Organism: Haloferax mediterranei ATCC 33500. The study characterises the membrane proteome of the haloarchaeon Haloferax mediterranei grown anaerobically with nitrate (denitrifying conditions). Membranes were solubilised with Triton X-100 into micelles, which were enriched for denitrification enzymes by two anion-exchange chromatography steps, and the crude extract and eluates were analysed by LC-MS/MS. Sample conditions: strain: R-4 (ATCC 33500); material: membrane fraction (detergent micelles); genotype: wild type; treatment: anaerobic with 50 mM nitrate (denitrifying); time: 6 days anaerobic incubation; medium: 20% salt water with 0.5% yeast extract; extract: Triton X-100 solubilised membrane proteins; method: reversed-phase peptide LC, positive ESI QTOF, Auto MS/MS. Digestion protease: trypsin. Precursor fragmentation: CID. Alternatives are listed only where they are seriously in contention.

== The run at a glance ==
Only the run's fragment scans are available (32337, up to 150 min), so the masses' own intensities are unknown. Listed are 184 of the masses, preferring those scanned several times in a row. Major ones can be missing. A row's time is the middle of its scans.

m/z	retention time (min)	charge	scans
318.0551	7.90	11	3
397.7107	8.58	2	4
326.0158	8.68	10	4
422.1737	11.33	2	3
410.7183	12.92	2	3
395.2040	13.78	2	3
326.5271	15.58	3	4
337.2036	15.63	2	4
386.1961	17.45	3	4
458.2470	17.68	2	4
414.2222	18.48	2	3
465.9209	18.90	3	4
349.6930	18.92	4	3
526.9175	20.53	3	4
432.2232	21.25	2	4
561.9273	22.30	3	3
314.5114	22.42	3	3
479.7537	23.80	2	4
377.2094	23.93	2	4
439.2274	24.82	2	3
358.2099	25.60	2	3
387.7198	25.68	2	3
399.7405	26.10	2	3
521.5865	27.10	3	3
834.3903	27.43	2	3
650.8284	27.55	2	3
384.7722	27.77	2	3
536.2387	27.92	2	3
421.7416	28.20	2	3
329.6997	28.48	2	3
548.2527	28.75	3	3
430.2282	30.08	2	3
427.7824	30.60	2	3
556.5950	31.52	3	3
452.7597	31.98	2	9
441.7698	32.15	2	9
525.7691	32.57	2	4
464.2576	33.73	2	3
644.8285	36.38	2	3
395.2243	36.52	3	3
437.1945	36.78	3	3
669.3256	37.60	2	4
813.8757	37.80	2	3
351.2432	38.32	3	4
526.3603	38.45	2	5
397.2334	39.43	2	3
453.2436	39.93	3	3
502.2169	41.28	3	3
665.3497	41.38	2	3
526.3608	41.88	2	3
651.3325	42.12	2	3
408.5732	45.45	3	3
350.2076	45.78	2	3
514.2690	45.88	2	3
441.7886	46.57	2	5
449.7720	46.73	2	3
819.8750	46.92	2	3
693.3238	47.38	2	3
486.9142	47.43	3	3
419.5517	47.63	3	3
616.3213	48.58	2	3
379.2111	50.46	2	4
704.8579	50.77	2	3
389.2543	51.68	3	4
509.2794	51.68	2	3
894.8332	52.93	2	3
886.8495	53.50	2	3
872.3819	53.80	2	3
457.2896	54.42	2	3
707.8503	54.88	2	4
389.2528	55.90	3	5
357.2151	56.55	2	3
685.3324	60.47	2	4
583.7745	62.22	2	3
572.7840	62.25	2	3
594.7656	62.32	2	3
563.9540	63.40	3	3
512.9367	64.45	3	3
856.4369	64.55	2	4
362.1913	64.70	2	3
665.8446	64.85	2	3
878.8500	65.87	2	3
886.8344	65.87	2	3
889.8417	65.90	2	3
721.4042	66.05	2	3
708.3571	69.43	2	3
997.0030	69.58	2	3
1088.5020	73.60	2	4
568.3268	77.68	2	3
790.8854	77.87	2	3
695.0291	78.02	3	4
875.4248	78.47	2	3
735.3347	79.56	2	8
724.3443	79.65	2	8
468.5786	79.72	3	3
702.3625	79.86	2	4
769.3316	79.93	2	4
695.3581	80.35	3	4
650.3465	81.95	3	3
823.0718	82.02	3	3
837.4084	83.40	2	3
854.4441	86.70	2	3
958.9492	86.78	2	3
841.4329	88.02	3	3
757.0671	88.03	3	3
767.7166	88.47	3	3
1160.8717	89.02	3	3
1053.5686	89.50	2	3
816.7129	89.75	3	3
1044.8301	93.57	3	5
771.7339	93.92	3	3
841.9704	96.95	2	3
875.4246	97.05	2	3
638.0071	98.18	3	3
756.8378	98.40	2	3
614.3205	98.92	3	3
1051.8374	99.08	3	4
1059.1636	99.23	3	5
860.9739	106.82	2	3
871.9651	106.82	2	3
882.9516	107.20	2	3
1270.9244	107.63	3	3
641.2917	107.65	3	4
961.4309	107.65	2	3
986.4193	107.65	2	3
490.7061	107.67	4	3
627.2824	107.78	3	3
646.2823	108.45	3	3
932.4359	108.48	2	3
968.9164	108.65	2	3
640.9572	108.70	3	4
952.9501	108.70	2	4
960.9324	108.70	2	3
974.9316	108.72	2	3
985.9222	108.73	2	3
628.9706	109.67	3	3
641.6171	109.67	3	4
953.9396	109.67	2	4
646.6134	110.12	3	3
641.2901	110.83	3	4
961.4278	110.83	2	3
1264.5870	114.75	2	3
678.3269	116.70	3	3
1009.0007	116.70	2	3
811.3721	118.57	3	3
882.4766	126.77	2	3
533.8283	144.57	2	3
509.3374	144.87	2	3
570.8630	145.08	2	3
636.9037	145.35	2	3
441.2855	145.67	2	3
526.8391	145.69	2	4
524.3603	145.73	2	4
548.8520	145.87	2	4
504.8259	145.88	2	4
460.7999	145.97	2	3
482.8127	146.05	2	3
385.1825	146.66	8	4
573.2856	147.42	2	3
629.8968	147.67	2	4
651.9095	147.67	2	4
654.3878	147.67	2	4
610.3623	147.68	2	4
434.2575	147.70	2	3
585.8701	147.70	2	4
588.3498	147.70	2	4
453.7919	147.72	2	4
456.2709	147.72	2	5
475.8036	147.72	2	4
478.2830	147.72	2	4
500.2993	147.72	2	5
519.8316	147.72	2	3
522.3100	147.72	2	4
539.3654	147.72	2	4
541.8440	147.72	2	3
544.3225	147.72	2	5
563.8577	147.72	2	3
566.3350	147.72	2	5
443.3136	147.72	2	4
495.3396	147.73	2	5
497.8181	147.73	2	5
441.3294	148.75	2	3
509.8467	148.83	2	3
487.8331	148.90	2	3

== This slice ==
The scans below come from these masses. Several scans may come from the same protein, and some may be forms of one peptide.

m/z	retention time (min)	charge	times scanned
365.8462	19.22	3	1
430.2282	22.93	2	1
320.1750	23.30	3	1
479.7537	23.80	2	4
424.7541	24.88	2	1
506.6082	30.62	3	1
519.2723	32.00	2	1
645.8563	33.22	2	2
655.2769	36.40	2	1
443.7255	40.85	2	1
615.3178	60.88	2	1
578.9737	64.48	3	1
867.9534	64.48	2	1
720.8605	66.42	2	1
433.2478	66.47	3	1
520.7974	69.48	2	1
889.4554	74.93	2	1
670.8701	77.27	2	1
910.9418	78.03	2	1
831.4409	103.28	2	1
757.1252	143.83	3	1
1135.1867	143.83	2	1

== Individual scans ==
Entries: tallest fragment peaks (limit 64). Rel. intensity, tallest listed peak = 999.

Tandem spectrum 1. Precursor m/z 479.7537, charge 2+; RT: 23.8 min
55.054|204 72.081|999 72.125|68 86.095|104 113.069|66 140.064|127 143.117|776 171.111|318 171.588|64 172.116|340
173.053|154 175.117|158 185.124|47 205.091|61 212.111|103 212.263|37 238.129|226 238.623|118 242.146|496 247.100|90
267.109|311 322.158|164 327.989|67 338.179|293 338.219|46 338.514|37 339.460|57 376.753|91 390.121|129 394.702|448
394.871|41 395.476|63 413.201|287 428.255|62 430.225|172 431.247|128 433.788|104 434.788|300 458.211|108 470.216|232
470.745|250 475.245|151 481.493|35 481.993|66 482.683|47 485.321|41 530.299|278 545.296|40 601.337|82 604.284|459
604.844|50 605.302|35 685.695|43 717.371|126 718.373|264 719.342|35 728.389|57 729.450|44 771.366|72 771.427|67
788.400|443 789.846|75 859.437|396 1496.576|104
Explained peaks:
| m/z | ion |
|---|---|
| 175.117 | y1 |
| 338.179 | y2 |
| 475.245 | y3 |
| 604.284 | y4 |
| 717.371 | y5 |
| 788.400 | y6 |
| 394.702 | y6++ |
| 859.437 | y7 |
| 430.225 | y7++ |
| 171.111 | b2 |
| 242.146 | b3 |
| 458.211 | y3-NH3 |
| 771.366 | y6-NH3 |
| 143.117 | a2 |
| 470.745 | parent-H2O++ |
| 267.109 | internal EH |
| 72.081 | immonium V |
| 86.095 | immonium L/I |
Best hit: VAALEHYR
ID confidence: 90%

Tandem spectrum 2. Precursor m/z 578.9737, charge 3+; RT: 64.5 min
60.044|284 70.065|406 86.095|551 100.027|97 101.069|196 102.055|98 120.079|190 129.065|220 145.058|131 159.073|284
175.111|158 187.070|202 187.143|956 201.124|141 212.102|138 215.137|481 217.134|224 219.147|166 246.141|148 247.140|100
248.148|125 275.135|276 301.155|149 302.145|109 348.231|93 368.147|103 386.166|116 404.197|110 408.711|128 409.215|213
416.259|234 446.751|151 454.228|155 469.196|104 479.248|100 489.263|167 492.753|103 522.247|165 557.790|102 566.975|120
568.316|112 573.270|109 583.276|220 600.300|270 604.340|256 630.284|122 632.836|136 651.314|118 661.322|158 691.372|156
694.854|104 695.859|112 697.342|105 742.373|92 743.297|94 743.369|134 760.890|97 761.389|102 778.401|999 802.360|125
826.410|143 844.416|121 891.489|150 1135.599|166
Explained peaks:
| m/z | ion |
|---|---|
| 416.259 | y3 |
| 604.340 | y5 |
| 691.372 | y6 |
| 778.401 | y7 |
| 891.489 | y8 |
| 1135.599 | y10 |
| 568.316 | y10++ |
| 760.890 | y14++ |
| 215.137 | b2 |
| 600.300 | b6 |
| 697.342 | b7 |
| 844.416 | b8 |
| 761.389 | y7-NH3 |
| 454.228 | b5-H2O |
| 583.276 | b6-NH3 |
| 826.410 | b8-H2O |
| 187.143 | a2 |
| 187.070 | internal GE |
| 201.124 | internal LS |
| 386.166 | internal GEAQ |
| 60.044 | immonium S |
| 70.065 | immonium P |
| 86.095 | immonium L/I |
| 102.055 | immonium E |
| 120.079 | immonium F |
Best hit: TIGEAQPFLSSSTLQR
ID confidence: 99%

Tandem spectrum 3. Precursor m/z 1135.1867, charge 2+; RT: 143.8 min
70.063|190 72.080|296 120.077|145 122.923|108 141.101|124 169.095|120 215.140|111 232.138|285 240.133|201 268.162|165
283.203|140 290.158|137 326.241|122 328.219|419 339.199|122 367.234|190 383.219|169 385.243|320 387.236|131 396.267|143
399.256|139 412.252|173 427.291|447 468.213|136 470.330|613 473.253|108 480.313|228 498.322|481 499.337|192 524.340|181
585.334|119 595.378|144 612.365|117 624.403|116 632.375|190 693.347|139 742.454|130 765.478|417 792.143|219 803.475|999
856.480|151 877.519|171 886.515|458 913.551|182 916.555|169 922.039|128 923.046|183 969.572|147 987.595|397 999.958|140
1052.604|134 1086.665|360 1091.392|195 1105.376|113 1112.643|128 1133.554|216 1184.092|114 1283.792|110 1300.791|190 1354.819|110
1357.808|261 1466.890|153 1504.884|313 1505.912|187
Explained peaks:
| m/z | ion |
|---|---|
| 232.138 | y2 |
| 803.475 | y7 |
| 916.555 | y8 |
| 987.595 | y9 |
| 1086.665 | y10 |
| 1300.791 | y12 |
| 1357.808 | y13 |
| 1504.884 | y14 |
| 886.515 | y17++ |
| 922.039 | y18++ |
| 215.140 | b2 |
| 328.219 | b3 |
| 427.291 | b4 |
| 498.322 | b5 |
| 595.378 | b6 |
| 765.478 | b8 |
| 969.572 | b10 |
| 1466.890 | b15 |
| 877.519 | y17-H2O++ |
| 480.313 | b5-H2O |
| 1052.604 | b11-H2O |
| 470.330 | a5 |
| 141.101 | internal AP-CO |
| 169.095 | internal AP |
| 240.133 | internal APA |
| 268.162 | internal VAP |
| 326.241 | internal LLV |
| 339.199 | internal VAPA |
| 385.243 | internal TLVA |
| 70.063 | immonium P |
| 72.080 | immonium V |
Best hit: TLLVAPAVFGTLVAIPTFLIGR
ID confidence: 99%

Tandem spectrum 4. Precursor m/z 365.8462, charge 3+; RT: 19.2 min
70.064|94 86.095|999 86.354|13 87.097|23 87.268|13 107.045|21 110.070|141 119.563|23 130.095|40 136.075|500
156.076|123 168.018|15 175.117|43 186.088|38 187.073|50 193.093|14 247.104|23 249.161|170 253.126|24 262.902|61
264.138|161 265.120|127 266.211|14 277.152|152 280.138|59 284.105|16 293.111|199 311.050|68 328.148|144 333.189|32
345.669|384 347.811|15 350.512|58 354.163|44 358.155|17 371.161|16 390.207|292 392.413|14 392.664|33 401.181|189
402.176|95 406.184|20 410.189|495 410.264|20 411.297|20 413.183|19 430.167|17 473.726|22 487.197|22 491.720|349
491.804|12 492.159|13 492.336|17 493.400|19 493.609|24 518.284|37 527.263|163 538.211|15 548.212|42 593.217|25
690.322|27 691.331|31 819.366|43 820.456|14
Explained peaks:
| m/z | ion |
|---|---|
| 175.117 | y1 |
| 333.189 | y3 |
| 390.207 | y4 |
| 527.263 | y5 |
| 264.138 | y5++ |
| 690.322 | y6 |
| 345.669 | y6++ |
| 819.366 | y7 |
| 410.189 | y7++ |
| 491.720 | y8++ |
| 328.148 | y8+++ |
| 277.152 | b2 |
| 401.181 | y7-H2O++ |
| 249.161 | a2 |
| 293.111 | internal YE |
| 430.167 | internal EYH |
| 86.095 | immonium L/I |
| 110.070 | immonium H |
| 136.075 | immonium Y |
Best hit: LYEYHGSAR
ID confidence: 99%

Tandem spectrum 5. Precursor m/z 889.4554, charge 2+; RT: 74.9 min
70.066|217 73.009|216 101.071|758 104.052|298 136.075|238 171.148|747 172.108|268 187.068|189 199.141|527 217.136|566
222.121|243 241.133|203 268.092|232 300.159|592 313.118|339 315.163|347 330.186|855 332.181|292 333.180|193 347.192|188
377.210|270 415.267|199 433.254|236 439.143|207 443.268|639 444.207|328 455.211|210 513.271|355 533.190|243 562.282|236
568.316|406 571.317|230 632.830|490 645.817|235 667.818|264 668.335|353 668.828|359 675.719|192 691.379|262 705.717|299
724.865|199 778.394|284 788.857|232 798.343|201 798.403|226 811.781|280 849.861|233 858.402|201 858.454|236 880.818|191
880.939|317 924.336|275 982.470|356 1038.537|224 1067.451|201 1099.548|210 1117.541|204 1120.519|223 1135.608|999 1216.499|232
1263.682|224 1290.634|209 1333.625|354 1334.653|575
Explained peaks:
| m/z | ion |
|---|---|
| 691.379 | y6 |
| 778.394 | y7 |
| 1038.537 | y9 |
| 1135.608 | y10 |
| 568.316 | y10++ |
| 1263.682 | y11 |
| 315.163 | b3 |
| 444.207 | b4 |
| 880.939 | parent-NH3++ |
| 70.066 | immonium P |
| 101.071 | immonium Q |
Best hit: [Carbamyl]-TIGEAQPFLSSSTLQR
ID confidence: 40%

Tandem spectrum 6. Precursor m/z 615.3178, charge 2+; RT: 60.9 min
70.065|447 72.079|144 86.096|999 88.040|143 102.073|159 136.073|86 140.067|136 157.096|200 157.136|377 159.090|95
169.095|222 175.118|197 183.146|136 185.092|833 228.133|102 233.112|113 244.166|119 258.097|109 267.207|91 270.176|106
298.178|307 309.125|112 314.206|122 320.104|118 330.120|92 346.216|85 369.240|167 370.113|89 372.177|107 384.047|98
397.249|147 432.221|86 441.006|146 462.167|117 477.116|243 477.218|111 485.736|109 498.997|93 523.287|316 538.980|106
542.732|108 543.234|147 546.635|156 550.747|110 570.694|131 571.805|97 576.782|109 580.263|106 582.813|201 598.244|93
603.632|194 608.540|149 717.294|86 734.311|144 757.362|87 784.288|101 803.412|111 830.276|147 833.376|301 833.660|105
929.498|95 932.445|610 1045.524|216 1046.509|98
Explained peaks:
| m/z | ion |
|---|---|
| 175.118 | y1 |
| 734.311 | y5 |
| 833.376 | y6 |
| 932.445 | y7 |
| 1045.524 | y8 |
| 571.805 | y9++ |
| 185.092 | b2 |
| 298.178 | b3 |
| 397.249 | b4 |
| 717.294 | y5-NH3 |
| 157.096 | a2 |
| 270.176 | a3 |
| 70.065 | immonium P |
| 72.079 | immonium V |
| 86.096 | immonium L/I |
| 88.040 | immonium D |
| 159.090 | immonium W |
Best hit: SPIVVDWEER
ID confidence: 90%

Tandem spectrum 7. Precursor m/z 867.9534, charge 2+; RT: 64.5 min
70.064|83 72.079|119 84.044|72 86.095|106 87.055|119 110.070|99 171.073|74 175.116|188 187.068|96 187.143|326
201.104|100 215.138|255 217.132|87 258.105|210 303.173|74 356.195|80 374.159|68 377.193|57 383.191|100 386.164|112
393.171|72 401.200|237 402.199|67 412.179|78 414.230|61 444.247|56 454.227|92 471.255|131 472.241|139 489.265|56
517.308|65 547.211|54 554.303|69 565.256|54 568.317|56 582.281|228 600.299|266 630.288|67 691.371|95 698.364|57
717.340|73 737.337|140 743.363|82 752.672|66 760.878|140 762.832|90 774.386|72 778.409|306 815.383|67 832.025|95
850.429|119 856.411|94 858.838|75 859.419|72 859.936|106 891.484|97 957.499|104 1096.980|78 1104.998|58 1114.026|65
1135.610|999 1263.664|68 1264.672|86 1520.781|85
Same neutral mass as scan 2, at another charge and at about the same time. Shared peaks include that scan's b2, b6, y6, y7, y8, y10, y10++ and y14++.
Explained peaks:
| m/z | ion |
|---|---|
| 175.116 | y1 |
| 303.173 | y2 |
| 517.308 | y4 |
| 691.371 | y6 |
| 778.409 | y7 |
| 891.484 | y8 |
| 1135.610 | y10 |
| 568.317 | y10++ |
| 1263.664 | y11 |
| 1520.781 | y14 |
| 760.878 | y14++ |
| 215.138 | b2 |
| 401.200 | b4 |
| 472.241 | b5 |
| 600.299 | b6 |
| 957.499 | b9 |
| 383.191 | b4-H2O |
| 454.227 | b5-H2O |
| 582.281 | b6-H2O |
| 187.143 | a2 |
| 444.247 | a5 |
| 386.164 | internal GEAQ |
| 70.064 | immonium P |
| 84.044 | immonium E-H2O |
| 86.095 | immonium L/I |
| 1264.672 | y11 M+1 |
Best hit: TIGEAQPFLSSSTLQR
ID confidence: 99%

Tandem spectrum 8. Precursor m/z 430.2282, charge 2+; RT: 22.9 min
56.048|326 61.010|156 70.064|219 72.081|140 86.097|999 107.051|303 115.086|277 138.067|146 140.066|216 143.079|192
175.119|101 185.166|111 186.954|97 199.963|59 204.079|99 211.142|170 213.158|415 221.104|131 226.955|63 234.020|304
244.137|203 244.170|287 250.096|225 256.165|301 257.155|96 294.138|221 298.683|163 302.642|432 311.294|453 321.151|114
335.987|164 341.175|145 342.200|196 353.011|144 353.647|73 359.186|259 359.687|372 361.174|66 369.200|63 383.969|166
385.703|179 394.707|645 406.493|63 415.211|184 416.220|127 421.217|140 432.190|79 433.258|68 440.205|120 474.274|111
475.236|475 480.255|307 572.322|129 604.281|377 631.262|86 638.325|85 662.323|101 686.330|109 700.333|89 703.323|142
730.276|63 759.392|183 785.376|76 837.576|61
Compared with scan 1, this peptide measures about 99.05 Da lighter. The peaks in common include that scan's y1, y3, y4 and y6++.
Explained peaks:
| m/z | ion |
|---|---|
| 175.119 | y1 |
| 475.236 | y3 |
| 604.281 | y4 |
| 302.642 | y4++ |
| 359.186 | y5++ |
| 394.707 | y6++ |
| 143.079 | b2 |
| 256.165 | b3 |
| 321.151 | y2-NH3 |
| 700.333 | y5-NH3 |
| 385.703 | y6-H2O++ |
| 115.086 | a2 |
| 421.217 | parent-H2O++ |
| 86.097 | immonium L/I |
Best hit: AALEHYR
ID confidence: 90%

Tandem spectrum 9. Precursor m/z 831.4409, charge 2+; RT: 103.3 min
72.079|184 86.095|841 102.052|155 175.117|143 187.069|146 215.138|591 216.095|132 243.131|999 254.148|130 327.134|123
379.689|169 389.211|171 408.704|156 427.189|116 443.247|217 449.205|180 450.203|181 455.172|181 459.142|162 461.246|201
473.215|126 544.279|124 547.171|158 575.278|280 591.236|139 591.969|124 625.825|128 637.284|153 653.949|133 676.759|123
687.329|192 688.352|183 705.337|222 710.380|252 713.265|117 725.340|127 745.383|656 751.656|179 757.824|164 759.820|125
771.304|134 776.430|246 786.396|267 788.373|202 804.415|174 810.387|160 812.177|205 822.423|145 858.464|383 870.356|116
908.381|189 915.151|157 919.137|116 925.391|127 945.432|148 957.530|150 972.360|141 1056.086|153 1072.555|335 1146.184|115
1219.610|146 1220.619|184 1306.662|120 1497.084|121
Explained peaks:
| m/z | ion |
|---|---|
| 175.117 | y1 |
| 389.211 | y3 |
| 575.278 | y5 |
| 688.352 | y6 |
| 745.383 | y7 |
| 858.464 | y8 |
| 957.530 | y9 |
| 1072.555 | y10 |
| 1219.610 | y11 |
| 1306.662 | y12 |
| 710.380 | y13++ |
| 243.131 | b2 |
| 443.247 | b4 |
| 705.337 | b6 |
| 804.415 | b7 |
| 687.329 | b6-H2O |
| 786.396 | b7-H2O |
| 215.138 | a2 |
| 822.423 | parent-H2O++ |
| 187.069 | internal AD |
| 72.079 | immonium V |
| 86.095 | immonium L/I |
| 1220.619 | y11 M+1 |
Best hit: EILSFDVIGLADVDR
ID confidence: 99%

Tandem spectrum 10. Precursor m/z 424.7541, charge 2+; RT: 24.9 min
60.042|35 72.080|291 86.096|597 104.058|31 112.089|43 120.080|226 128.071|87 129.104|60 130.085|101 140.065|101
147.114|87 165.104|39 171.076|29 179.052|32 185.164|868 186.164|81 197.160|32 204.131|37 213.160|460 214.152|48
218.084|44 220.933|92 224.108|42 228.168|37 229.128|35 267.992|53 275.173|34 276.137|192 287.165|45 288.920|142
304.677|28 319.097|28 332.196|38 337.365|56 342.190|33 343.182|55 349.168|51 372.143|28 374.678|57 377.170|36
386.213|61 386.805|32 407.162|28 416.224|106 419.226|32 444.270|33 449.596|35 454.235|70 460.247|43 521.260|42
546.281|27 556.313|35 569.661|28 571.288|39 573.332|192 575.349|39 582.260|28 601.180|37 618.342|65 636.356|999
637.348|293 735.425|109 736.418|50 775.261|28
Explained peaks:
| m/z | ion |
|---|---|
| 147.114 | y1 |
| 636.356 | y6 |
| 735.425 | y7 |
| 213.160 | b2 |
| 129.104 | y1-H2O |
| 130.085 | y1-NH3 |
| 618.342 | y6-H2O |
| 185.164 | a2 |
| 72.080 | immonium V |
| 86.096 | immonium L/I |
Best hit: LVSSTTLK
ID confidence: 60%

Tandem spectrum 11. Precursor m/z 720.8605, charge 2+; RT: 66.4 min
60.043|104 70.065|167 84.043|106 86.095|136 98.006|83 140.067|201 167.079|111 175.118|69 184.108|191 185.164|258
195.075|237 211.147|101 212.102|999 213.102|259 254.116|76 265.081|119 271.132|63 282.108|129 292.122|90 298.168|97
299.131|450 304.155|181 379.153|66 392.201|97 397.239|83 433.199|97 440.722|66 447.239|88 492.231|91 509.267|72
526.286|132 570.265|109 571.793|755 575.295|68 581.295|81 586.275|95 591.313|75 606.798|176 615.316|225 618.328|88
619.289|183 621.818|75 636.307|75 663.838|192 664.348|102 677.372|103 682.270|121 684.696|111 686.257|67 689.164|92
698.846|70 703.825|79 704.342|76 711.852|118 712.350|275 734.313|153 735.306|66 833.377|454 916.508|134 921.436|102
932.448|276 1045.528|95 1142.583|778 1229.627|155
Against scan 6, the neutral mass is about 211.09 Da heavier. Recurring here: that scan's y1, y5, y6, y7, y8 and y9++. Shifted by that mass: that scan's b3 to 509.267 (b5 here).
Explained peaks:
| m/z | ion |
|---|---|
| 175.118 | y1 |
| 433.199 | y3 |
| 619.289 | y4 |
| 734.313 | y5 |
| 833.377 | y6 |
| 932.448 | y7 |
| 1045.528 | y8 |
| 1142.583 | y9 |
| 571.793 | y9++ |
| 1229.627 | y10 |
| 615.316 | y10++ |
| 663.838 | y11++ |
| 212.102 | b2 |
| 299.131 | b3 |
| 509.267 | b5 |
| 606.798 | y10-NH3++ |
| 195.075 | b2-NH3 |
| 282.108 | b3-NH3 |
| 591.313 | b6-NH3 |
| 184.108 | a2 |
| 711.852 | parent-H2O++ |
| 712.350 | parent-NH3++ |
| 60.043 | immonium S |
| 70.065 | immonium P |
| 84.043 | immonium E-H2O |
| 86.095 | immonium L/I |
Best hit: NPSPIVVDWEER
ID confidence: 99%

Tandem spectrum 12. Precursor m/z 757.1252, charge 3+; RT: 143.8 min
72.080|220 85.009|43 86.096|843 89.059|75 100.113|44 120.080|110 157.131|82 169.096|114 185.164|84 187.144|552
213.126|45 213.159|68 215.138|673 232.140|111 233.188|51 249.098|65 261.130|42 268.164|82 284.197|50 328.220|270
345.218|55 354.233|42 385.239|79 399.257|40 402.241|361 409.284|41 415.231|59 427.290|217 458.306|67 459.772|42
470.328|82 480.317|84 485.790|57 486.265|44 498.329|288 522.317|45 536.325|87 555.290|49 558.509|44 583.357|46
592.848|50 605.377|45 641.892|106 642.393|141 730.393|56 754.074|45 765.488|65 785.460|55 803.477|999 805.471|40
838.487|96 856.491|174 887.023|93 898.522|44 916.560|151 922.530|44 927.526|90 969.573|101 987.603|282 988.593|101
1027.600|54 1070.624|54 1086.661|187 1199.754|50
Same neutral mass as scan 3, at another charge and at about the same time. Shared peaks include scan 3's b5, b8, b10, y2, y7, y8, y9 and y10.
Explained peaks:
| m/z | ion |
|---|---|
| 232.140 | y2 |
| 345.218 | y3 |
| 458.306 | y4 |
| 605.377 | y5 |
| 803.477 | y7 |
| 402.241 | y7++ |
| 916.560 | y8 |
| 987.603 | y9 |
| 1086.661 | y10 |
| 1199.754 | y11 |
| 215.138 | b2 |
| 328.220 | b3 |
| 427.290 | b4 |
| 498.329 | b5 |
| 765.488 | b8 |
| 969.573 | b10 |
| 1070.624 | b11 |
| 785.460 | y7-H2O |
| 485.790 | y9-NH3++ |
| 641.892 | y12-H2O++ |
| 642.393 | y12-NH3++ |
| 409.284 | b4-H2O |
| 480.317 | b5-H2O |
| 187.144 | a2 |
| 169.096 | internal AP |
| 185.164 | internal LV-CO |
| 213.159 | internal LV |
| 268.164 | internal VAP |
| 284.197 | internal LVA |
| 415.231 | internal PAVF |
| 72.080 | immonium V |
| 86.096 | immonium L/I |
| 120.080 | immonium F |
Best hit: TLLVAPAVFGTLVAIPTFLIGR
ID confidence: 99%

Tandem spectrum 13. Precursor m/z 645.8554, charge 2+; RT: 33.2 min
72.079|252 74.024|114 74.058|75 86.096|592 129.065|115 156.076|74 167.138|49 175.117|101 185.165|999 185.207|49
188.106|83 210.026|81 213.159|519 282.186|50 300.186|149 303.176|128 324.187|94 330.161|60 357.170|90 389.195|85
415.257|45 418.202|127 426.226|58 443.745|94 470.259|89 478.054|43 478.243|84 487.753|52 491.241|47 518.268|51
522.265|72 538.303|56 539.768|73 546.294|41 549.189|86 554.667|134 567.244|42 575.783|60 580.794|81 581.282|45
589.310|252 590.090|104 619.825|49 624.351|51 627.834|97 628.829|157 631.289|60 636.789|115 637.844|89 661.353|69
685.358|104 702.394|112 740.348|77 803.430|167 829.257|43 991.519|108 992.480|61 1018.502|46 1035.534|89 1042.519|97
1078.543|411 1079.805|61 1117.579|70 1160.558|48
Explained peaks:
| m/z | ion |
|---|---|
| 175.117 | y1 |
| 303.176 | y2 |
| 418.202 | y3 |
| 803.430 | y6 |
| 991.519 | y8 |
| 1078.543 | y9 |
| 539.768 | y9++ |
| 213.159 | b2 |
| 300.186 | b3 |
| 589.310 | b6 |
| 702.394 | b7 |
| 685.358 | y5-NH3 |
| 443.745 | y7-H2O++ |
| 487.753 | y8-NH3++ |
| 1160.558 | y10-NH3 |
| 580.794 | y10-NH3++ |
| 282.186 | b3-H2O |
| 470.259 | b5-H2O |
| 185.165 | a2 |
| 72.079 | immonium V |
| 74.058 | immonium T |
| 86.096 | immonium L/I |
Best hit: LVSSTTLK[Carbamyl]DQR
ID confidence: 85%

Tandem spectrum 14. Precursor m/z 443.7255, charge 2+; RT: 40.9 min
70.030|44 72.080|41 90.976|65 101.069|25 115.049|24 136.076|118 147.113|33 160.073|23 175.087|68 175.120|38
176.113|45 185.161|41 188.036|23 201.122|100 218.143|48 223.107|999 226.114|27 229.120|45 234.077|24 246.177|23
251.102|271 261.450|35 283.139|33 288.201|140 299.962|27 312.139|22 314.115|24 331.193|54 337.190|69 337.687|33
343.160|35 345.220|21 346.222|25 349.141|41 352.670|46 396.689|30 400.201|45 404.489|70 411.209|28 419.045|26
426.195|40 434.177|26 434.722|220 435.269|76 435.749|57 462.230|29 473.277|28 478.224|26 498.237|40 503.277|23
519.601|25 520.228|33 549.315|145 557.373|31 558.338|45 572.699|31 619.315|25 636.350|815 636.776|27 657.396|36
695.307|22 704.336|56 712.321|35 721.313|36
Explained peaks:
| m/z | ion |
|---|---|
| 175.120 | y1 |
| 288.201 | y2 |
| 435.269 | y3 |
| 549.315 | y4 |
| 636.350 | y5 |
| 400.201 | y6++ |
| 251.102 | b2 |
| 712.321 | b6 |
| 619.315 | y5-NH3 |
| 695.307 | b6-NH3 |
| 223.107 | a2 |
| 434.722 | parent-H2O++ |
| 462.230 | internal SNFI |
| 136.076 | immonium Y |
Best hit: SYSNFIR
ID confidence: 99%

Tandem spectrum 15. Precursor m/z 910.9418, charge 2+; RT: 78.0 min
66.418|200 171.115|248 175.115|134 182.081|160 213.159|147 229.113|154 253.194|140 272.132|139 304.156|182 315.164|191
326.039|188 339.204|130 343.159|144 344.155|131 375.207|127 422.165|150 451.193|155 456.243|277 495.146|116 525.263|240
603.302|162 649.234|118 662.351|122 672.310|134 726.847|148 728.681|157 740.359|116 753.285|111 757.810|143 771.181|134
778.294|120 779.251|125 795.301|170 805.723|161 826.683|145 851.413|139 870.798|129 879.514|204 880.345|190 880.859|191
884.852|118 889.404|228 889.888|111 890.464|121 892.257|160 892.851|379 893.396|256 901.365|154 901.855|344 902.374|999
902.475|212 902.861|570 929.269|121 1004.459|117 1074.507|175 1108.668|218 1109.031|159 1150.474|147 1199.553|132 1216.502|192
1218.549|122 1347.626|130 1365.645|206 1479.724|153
Explained peaks:
| m/z | ion |
|---|---|
| 175.115 | y1 |
| 1074.507 | y8 |
| 1218.549 | y10 |
| 1365.645 | y11 |
| 343.159 | b4 |
| 456.243 | b5 |
| 603.302 | b6 |
| 1347.626 | y11-H2O |
| 1216.502 | b12-NH3 |
| 315.164 | a4 |
Best hit: GGEVLFSGNDAWYHLR
ID confidence: 90%

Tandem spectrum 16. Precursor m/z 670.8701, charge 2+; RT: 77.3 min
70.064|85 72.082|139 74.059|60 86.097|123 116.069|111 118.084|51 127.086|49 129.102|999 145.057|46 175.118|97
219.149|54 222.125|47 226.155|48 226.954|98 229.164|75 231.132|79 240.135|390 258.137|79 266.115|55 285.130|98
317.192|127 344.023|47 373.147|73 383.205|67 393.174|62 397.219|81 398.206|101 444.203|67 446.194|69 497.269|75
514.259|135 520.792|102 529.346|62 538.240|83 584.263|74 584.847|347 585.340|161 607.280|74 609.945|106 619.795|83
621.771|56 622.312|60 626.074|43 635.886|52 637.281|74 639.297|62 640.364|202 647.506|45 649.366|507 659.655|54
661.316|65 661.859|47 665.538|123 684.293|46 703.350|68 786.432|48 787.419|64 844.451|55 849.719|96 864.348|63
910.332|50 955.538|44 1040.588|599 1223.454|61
Explained peaks:
| m/z | ion |
|---|---|
| 175.118 | y1 |
| 317.192 | y3 |
| 529.346 | y5 |
| 844.451 | y7 |
| 1040.588 | y9 |
| 520.792 | y9++ |
| 584.847 | y10++ |
| 398.206 | b3 |
| 497.269 | b4 |
| 661.859 | parent-H2O++ |
| 383.205 | internal PVW |
| 70.064 | immonium P |
| 72.082 | immonium V |
| 86.097 | immonium L/I |
Best hit: [Carbamyl]-EKPVWELVAAR
ID confidence: 70%
Other contenders: EK[Carbamyl]PVWELVAAR (10%)

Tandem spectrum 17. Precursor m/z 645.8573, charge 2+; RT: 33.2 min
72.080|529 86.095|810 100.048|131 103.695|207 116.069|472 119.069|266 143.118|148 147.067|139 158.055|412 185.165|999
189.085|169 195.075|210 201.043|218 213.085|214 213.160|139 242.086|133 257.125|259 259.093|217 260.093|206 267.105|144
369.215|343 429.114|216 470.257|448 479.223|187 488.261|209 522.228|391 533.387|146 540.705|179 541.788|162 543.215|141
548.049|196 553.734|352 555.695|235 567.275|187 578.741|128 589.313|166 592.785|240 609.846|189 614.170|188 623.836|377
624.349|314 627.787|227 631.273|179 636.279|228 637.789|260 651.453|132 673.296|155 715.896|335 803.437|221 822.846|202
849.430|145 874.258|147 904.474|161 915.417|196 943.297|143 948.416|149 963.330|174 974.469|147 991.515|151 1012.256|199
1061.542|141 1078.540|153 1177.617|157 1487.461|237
The same precursor as scan 13 and at about the same time. Shared peaks include that scan's b2, b6, y6, y8 and y9.
Explained peaks:
| m/z | ion |
|---|---|
| 803.437 | y6 |
| 904.474 | y7 |
| 991.515 | y8 |
| 1078.540 | y9 |
| 1177.617 | y10 |
| 213.160 | b2 |
| 589.313 | b6 |
| 1061.542 | y9-NH3 |
| 369.215 | b4-H2O |
| 470.257 | b5-H2O |
| 185.165 | a2 |
| 72.080 | immonium V |
| 86.095 | immonium L/I |
Best hit: LVSSTTLK[Carbamyl]DQR
ID confidence: 90%

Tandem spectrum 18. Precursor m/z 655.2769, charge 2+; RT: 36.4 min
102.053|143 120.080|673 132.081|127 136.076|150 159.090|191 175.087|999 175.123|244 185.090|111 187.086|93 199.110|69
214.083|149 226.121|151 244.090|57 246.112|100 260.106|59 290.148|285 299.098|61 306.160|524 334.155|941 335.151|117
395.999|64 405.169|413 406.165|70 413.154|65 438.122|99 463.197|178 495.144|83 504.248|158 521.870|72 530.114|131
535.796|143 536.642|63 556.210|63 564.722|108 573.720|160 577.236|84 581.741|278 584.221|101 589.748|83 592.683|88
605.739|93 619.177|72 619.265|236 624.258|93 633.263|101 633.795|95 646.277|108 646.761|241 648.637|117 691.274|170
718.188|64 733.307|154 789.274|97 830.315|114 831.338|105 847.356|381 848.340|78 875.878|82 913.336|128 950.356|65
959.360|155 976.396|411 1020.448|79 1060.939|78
Explained peaks:
| m/z | ion |
|---|---|
| 290.148 | y2 |
| 405.169 | y3 |
| 504.248 | y4 |
| 619.265 | y5 |
| 733.307 | y6 |
| 847.356 | y7 |
| 976.396 | y8 |
| 581.741 | y9++ |
| 334.155 | b2 |
| 463.197 | b3 |
| 577.236 | b4 |
| 691.274 | b5 |
| 830.315 | y7-NH3 |
| 959.360 | y8-NH3 |
| 789.274 | b6-NH3 |
| 306.160 | a2 |
| 646.277 | parent-H2O++ |
| 646.761 | parent-NH3++ |
| 244.090 | internal EN |
| 120.080 | immonium F |
| 159.090 | immonium W |
Best hit: FWENNDVDDR
ID confidence: 99%

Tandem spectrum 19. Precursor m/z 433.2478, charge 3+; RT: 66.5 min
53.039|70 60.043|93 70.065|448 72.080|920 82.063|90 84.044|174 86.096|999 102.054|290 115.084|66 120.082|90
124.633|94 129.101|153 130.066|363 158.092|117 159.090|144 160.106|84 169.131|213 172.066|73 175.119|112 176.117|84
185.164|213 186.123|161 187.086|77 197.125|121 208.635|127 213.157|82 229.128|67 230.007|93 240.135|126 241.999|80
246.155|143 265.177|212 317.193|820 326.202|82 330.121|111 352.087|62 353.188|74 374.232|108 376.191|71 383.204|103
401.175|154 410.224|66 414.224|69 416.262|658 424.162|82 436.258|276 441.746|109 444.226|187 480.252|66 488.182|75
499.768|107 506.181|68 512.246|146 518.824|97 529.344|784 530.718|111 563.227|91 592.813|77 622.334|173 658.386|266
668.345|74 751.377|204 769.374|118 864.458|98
Explained peaks:
| m/z | ion |
|---|---|
| 175.119 | y1 |
| 246.155 | y2 |
| 317.193 | y3 |
| 416.262 | y4 |
| 208.635 | y4++ |
| 529.344 | y5 |
| 265.177 | y5++ |
| 658.386 | y6 |
| 441.746 | b7++ |
| 158.092 | y1-NH3 |
| 229.128 | y2-NH3 |
| 414.224 | y7-NH3++ |
| 240.135 | b2-H2O |
| 436.258 | b4-H2O |
| 622.334 | b5-H2O |
| 751.377 | b6-H2O |
| 376.191 | b6-H2O++ |
| 864.458 | b7-H2O |
| 102.054 | a1 |
| 383.204 | internal PVW |
| 512.246 | internal PVWE |
| 70.065 | immonium P |
| 72.080 | immonium V |
| 84.044 | immonium E-H2O |
| 86.096 | immonium L/I |
| 159.090 | immonium W |
Best hit: EKPVWELVAAR
ID confidence: 99%

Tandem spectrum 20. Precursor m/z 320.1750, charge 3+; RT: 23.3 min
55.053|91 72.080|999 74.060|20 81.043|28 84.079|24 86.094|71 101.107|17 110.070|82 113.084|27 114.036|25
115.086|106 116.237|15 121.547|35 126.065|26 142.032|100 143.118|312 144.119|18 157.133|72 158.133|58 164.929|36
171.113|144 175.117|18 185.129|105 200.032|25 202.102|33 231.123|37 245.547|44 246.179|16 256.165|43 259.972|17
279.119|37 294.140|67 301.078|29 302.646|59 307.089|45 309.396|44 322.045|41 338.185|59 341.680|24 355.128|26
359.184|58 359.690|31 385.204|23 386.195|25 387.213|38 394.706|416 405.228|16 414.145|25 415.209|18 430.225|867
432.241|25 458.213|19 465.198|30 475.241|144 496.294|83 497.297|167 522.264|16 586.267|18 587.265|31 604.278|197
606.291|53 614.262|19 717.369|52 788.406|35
The same neutral mass as scan 1, in a different charge state. The peaks in common include scan 1's y1, y2, y3, y4, y5, y6, y6++ and y7++.
Explained peaks:
| m/z | ion |
|---|---|
| 175.117 | y1 |
| 338.185 | y2 |
| 475.241 | y3 |
| 604.278 | y4 |
| 302.646 | y4++ |
| 717.369 | y5 |
| 359.184 | y5++ |
| 788.406 | y6 |
| 394.706 | y6++ |
| 430.225 | y7++ |
| 171.113 | b2 |
| 458.213 | y3-NH3 |
| 586.267 | y4-H2O |
| 386.195 | y6-NH3++ |
| 143.118 | a2 |
| 157.133 | internal AL-CO |
| 185.129 | internal AL |
| 256.165 | internal AAL |
| 72.080 | immonium V |
| 86.094 | immonium L/I |
| 110.070 | immonium H |
| 144.119 | a2 M+1 |
Best hit: VAALEHYR
ID confidence: 99%

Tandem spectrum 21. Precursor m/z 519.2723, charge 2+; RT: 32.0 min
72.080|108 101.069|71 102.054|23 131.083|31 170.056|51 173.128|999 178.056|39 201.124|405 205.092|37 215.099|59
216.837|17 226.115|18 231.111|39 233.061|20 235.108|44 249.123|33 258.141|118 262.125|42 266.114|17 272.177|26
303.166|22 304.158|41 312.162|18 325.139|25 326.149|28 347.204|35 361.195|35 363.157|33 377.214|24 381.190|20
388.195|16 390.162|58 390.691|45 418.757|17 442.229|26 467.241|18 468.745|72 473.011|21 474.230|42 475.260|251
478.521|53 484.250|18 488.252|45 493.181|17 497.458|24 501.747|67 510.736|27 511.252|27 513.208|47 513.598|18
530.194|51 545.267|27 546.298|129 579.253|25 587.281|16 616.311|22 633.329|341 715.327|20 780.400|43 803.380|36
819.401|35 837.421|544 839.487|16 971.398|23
Explained peaks:
| m/z | ion |
|---|---|
| 347.204 | y3 |
| 475.260 | y5 |
| 546.298 | y6 |
| 633.329 | y7 |
| 780.400 | y8 |
| 837.421 | y9 |
| 468.745 | y10++ |
| 201.124 | b2 |
| 258.141 | b3 |
| 616.311 | y7-NH3 |
| 819.401 | y9-H2O |
| 474.230 | b5-H2O |
| 545.267 | b6-H2O |
| 173.128 | a2 |
| 235.108 | internal FS |
| 72.080 | immonium V |
Best hit: TVGFSAGAATR
ID confidence: 99%

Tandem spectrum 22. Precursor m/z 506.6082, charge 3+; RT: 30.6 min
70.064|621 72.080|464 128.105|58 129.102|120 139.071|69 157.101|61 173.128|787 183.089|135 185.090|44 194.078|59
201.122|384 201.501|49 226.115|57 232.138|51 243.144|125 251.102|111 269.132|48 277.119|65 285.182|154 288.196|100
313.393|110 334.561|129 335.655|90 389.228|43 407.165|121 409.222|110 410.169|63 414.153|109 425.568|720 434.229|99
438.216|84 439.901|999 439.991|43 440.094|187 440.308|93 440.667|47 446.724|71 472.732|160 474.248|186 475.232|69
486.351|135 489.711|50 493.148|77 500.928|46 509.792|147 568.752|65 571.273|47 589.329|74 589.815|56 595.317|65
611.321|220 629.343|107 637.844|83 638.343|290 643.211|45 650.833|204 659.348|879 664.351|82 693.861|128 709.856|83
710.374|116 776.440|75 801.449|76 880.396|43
Explained peaks: no ion series assigned
Best hit: no reliable match

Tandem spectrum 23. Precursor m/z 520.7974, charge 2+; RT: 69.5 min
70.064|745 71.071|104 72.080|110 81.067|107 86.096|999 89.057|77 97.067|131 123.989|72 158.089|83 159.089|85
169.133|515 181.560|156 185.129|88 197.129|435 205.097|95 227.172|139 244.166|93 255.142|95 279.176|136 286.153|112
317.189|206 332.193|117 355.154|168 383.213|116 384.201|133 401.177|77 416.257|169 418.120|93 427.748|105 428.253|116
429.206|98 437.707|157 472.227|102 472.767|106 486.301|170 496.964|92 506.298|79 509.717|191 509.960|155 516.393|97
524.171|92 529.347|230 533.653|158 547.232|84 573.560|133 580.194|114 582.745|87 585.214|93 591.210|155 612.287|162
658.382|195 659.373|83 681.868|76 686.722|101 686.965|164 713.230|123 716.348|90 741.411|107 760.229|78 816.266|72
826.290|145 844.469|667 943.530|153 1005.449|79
Compared with scan 19, this peptide measures about 257.14 Da lighter. The peaks in common include scan 19's y3, y4, y5 and y6.
Explained peaks:
| m/z | ion |
|---|---|
| 317.189 | y3 |
| 416.257 | y4 |
| 529.347 | y5 |
| 658.382 | y6 |
| 844.469 | y7 |
| 943.530 | y8 |
| 197.129 | b2 |
| 383.213 | b3 |
| 158.089 | y1-NH3 |
| 169.133 | a2 |
| 286.153 | internal VW |
| 70.064 | immonium P |
| 72.080 | immonium V |
| 86.096 | immonium L/I |
Best hit: PVWELVAAR
ID confidence: 99%

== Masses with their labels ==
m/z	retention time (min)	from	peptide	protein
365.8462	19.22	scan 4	LYEYHGSAR	stt3
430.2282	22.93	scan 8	AALEHYR	stt3
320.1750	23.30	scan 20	VAALEHYR	stt3
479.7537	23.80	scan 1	VAALEHYR	stt3
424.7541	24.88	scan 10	LVSSTTLK (uncertain)	stt3, if the peptide is right
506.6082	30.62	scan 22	unassigned	-
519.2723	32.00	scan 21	TVGFSAGAATR	stt3
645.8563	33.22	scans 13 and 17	LVSSTTLK[Carbamyl]DQR	stt3
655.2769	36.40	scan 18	FWENNDVDDR	stt3
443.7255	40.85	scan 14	SYSNFIR	stt3
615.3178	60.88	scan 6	SPIVVDWEER	stt3
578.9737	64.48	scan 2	TIGEAQPFLSSSTLQR	stt3
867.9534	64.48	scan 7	TIGEAQPFLSSSTLQR	stt3
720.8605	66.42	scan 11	NPSPIVVDWEER	stt3
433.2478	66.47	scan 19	EKPVWELVAAR	stt3
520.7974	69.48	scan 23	PVWELVAAR	stt3
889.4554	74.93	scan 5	[Carbamyl]-TIGEAQPFLSSSTLQR (only a guess)	stt3, if the peptide is right
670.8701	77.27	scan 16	[Carbamyl]-EKPVWELVAAR (uncertain)	stt3, if the peptide is right
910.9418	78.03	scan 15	GGEVLFSGNDAWYHLR	stt3
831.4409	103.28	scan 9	EILSFDVIGLADVDR	stt3
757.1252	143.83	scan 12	TLLVAPAVFGTLVAIPTFLIGR	stt3
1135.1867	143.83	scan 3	TLLVAPAVFGTLVAIPTFLIGR	stt3

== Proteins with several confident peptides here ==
- Scans 1, 2, 3, 4, 6, 7, 8, 9, 11, 12, 13, 14, 15, 17, 18, 19, 20, 21 and 23: 15 peptides of dolichyl-phosphooligosaccharide-protein glycotransferase (stt3, I3R4Y8). These scans cover residues 43-65, 123-144, 202-212, 322-331, 366-392, 527-541, 744-754, 763-783 and 834-841 of its 1047 residues. Scans 5, 10 and 16 may belong here too.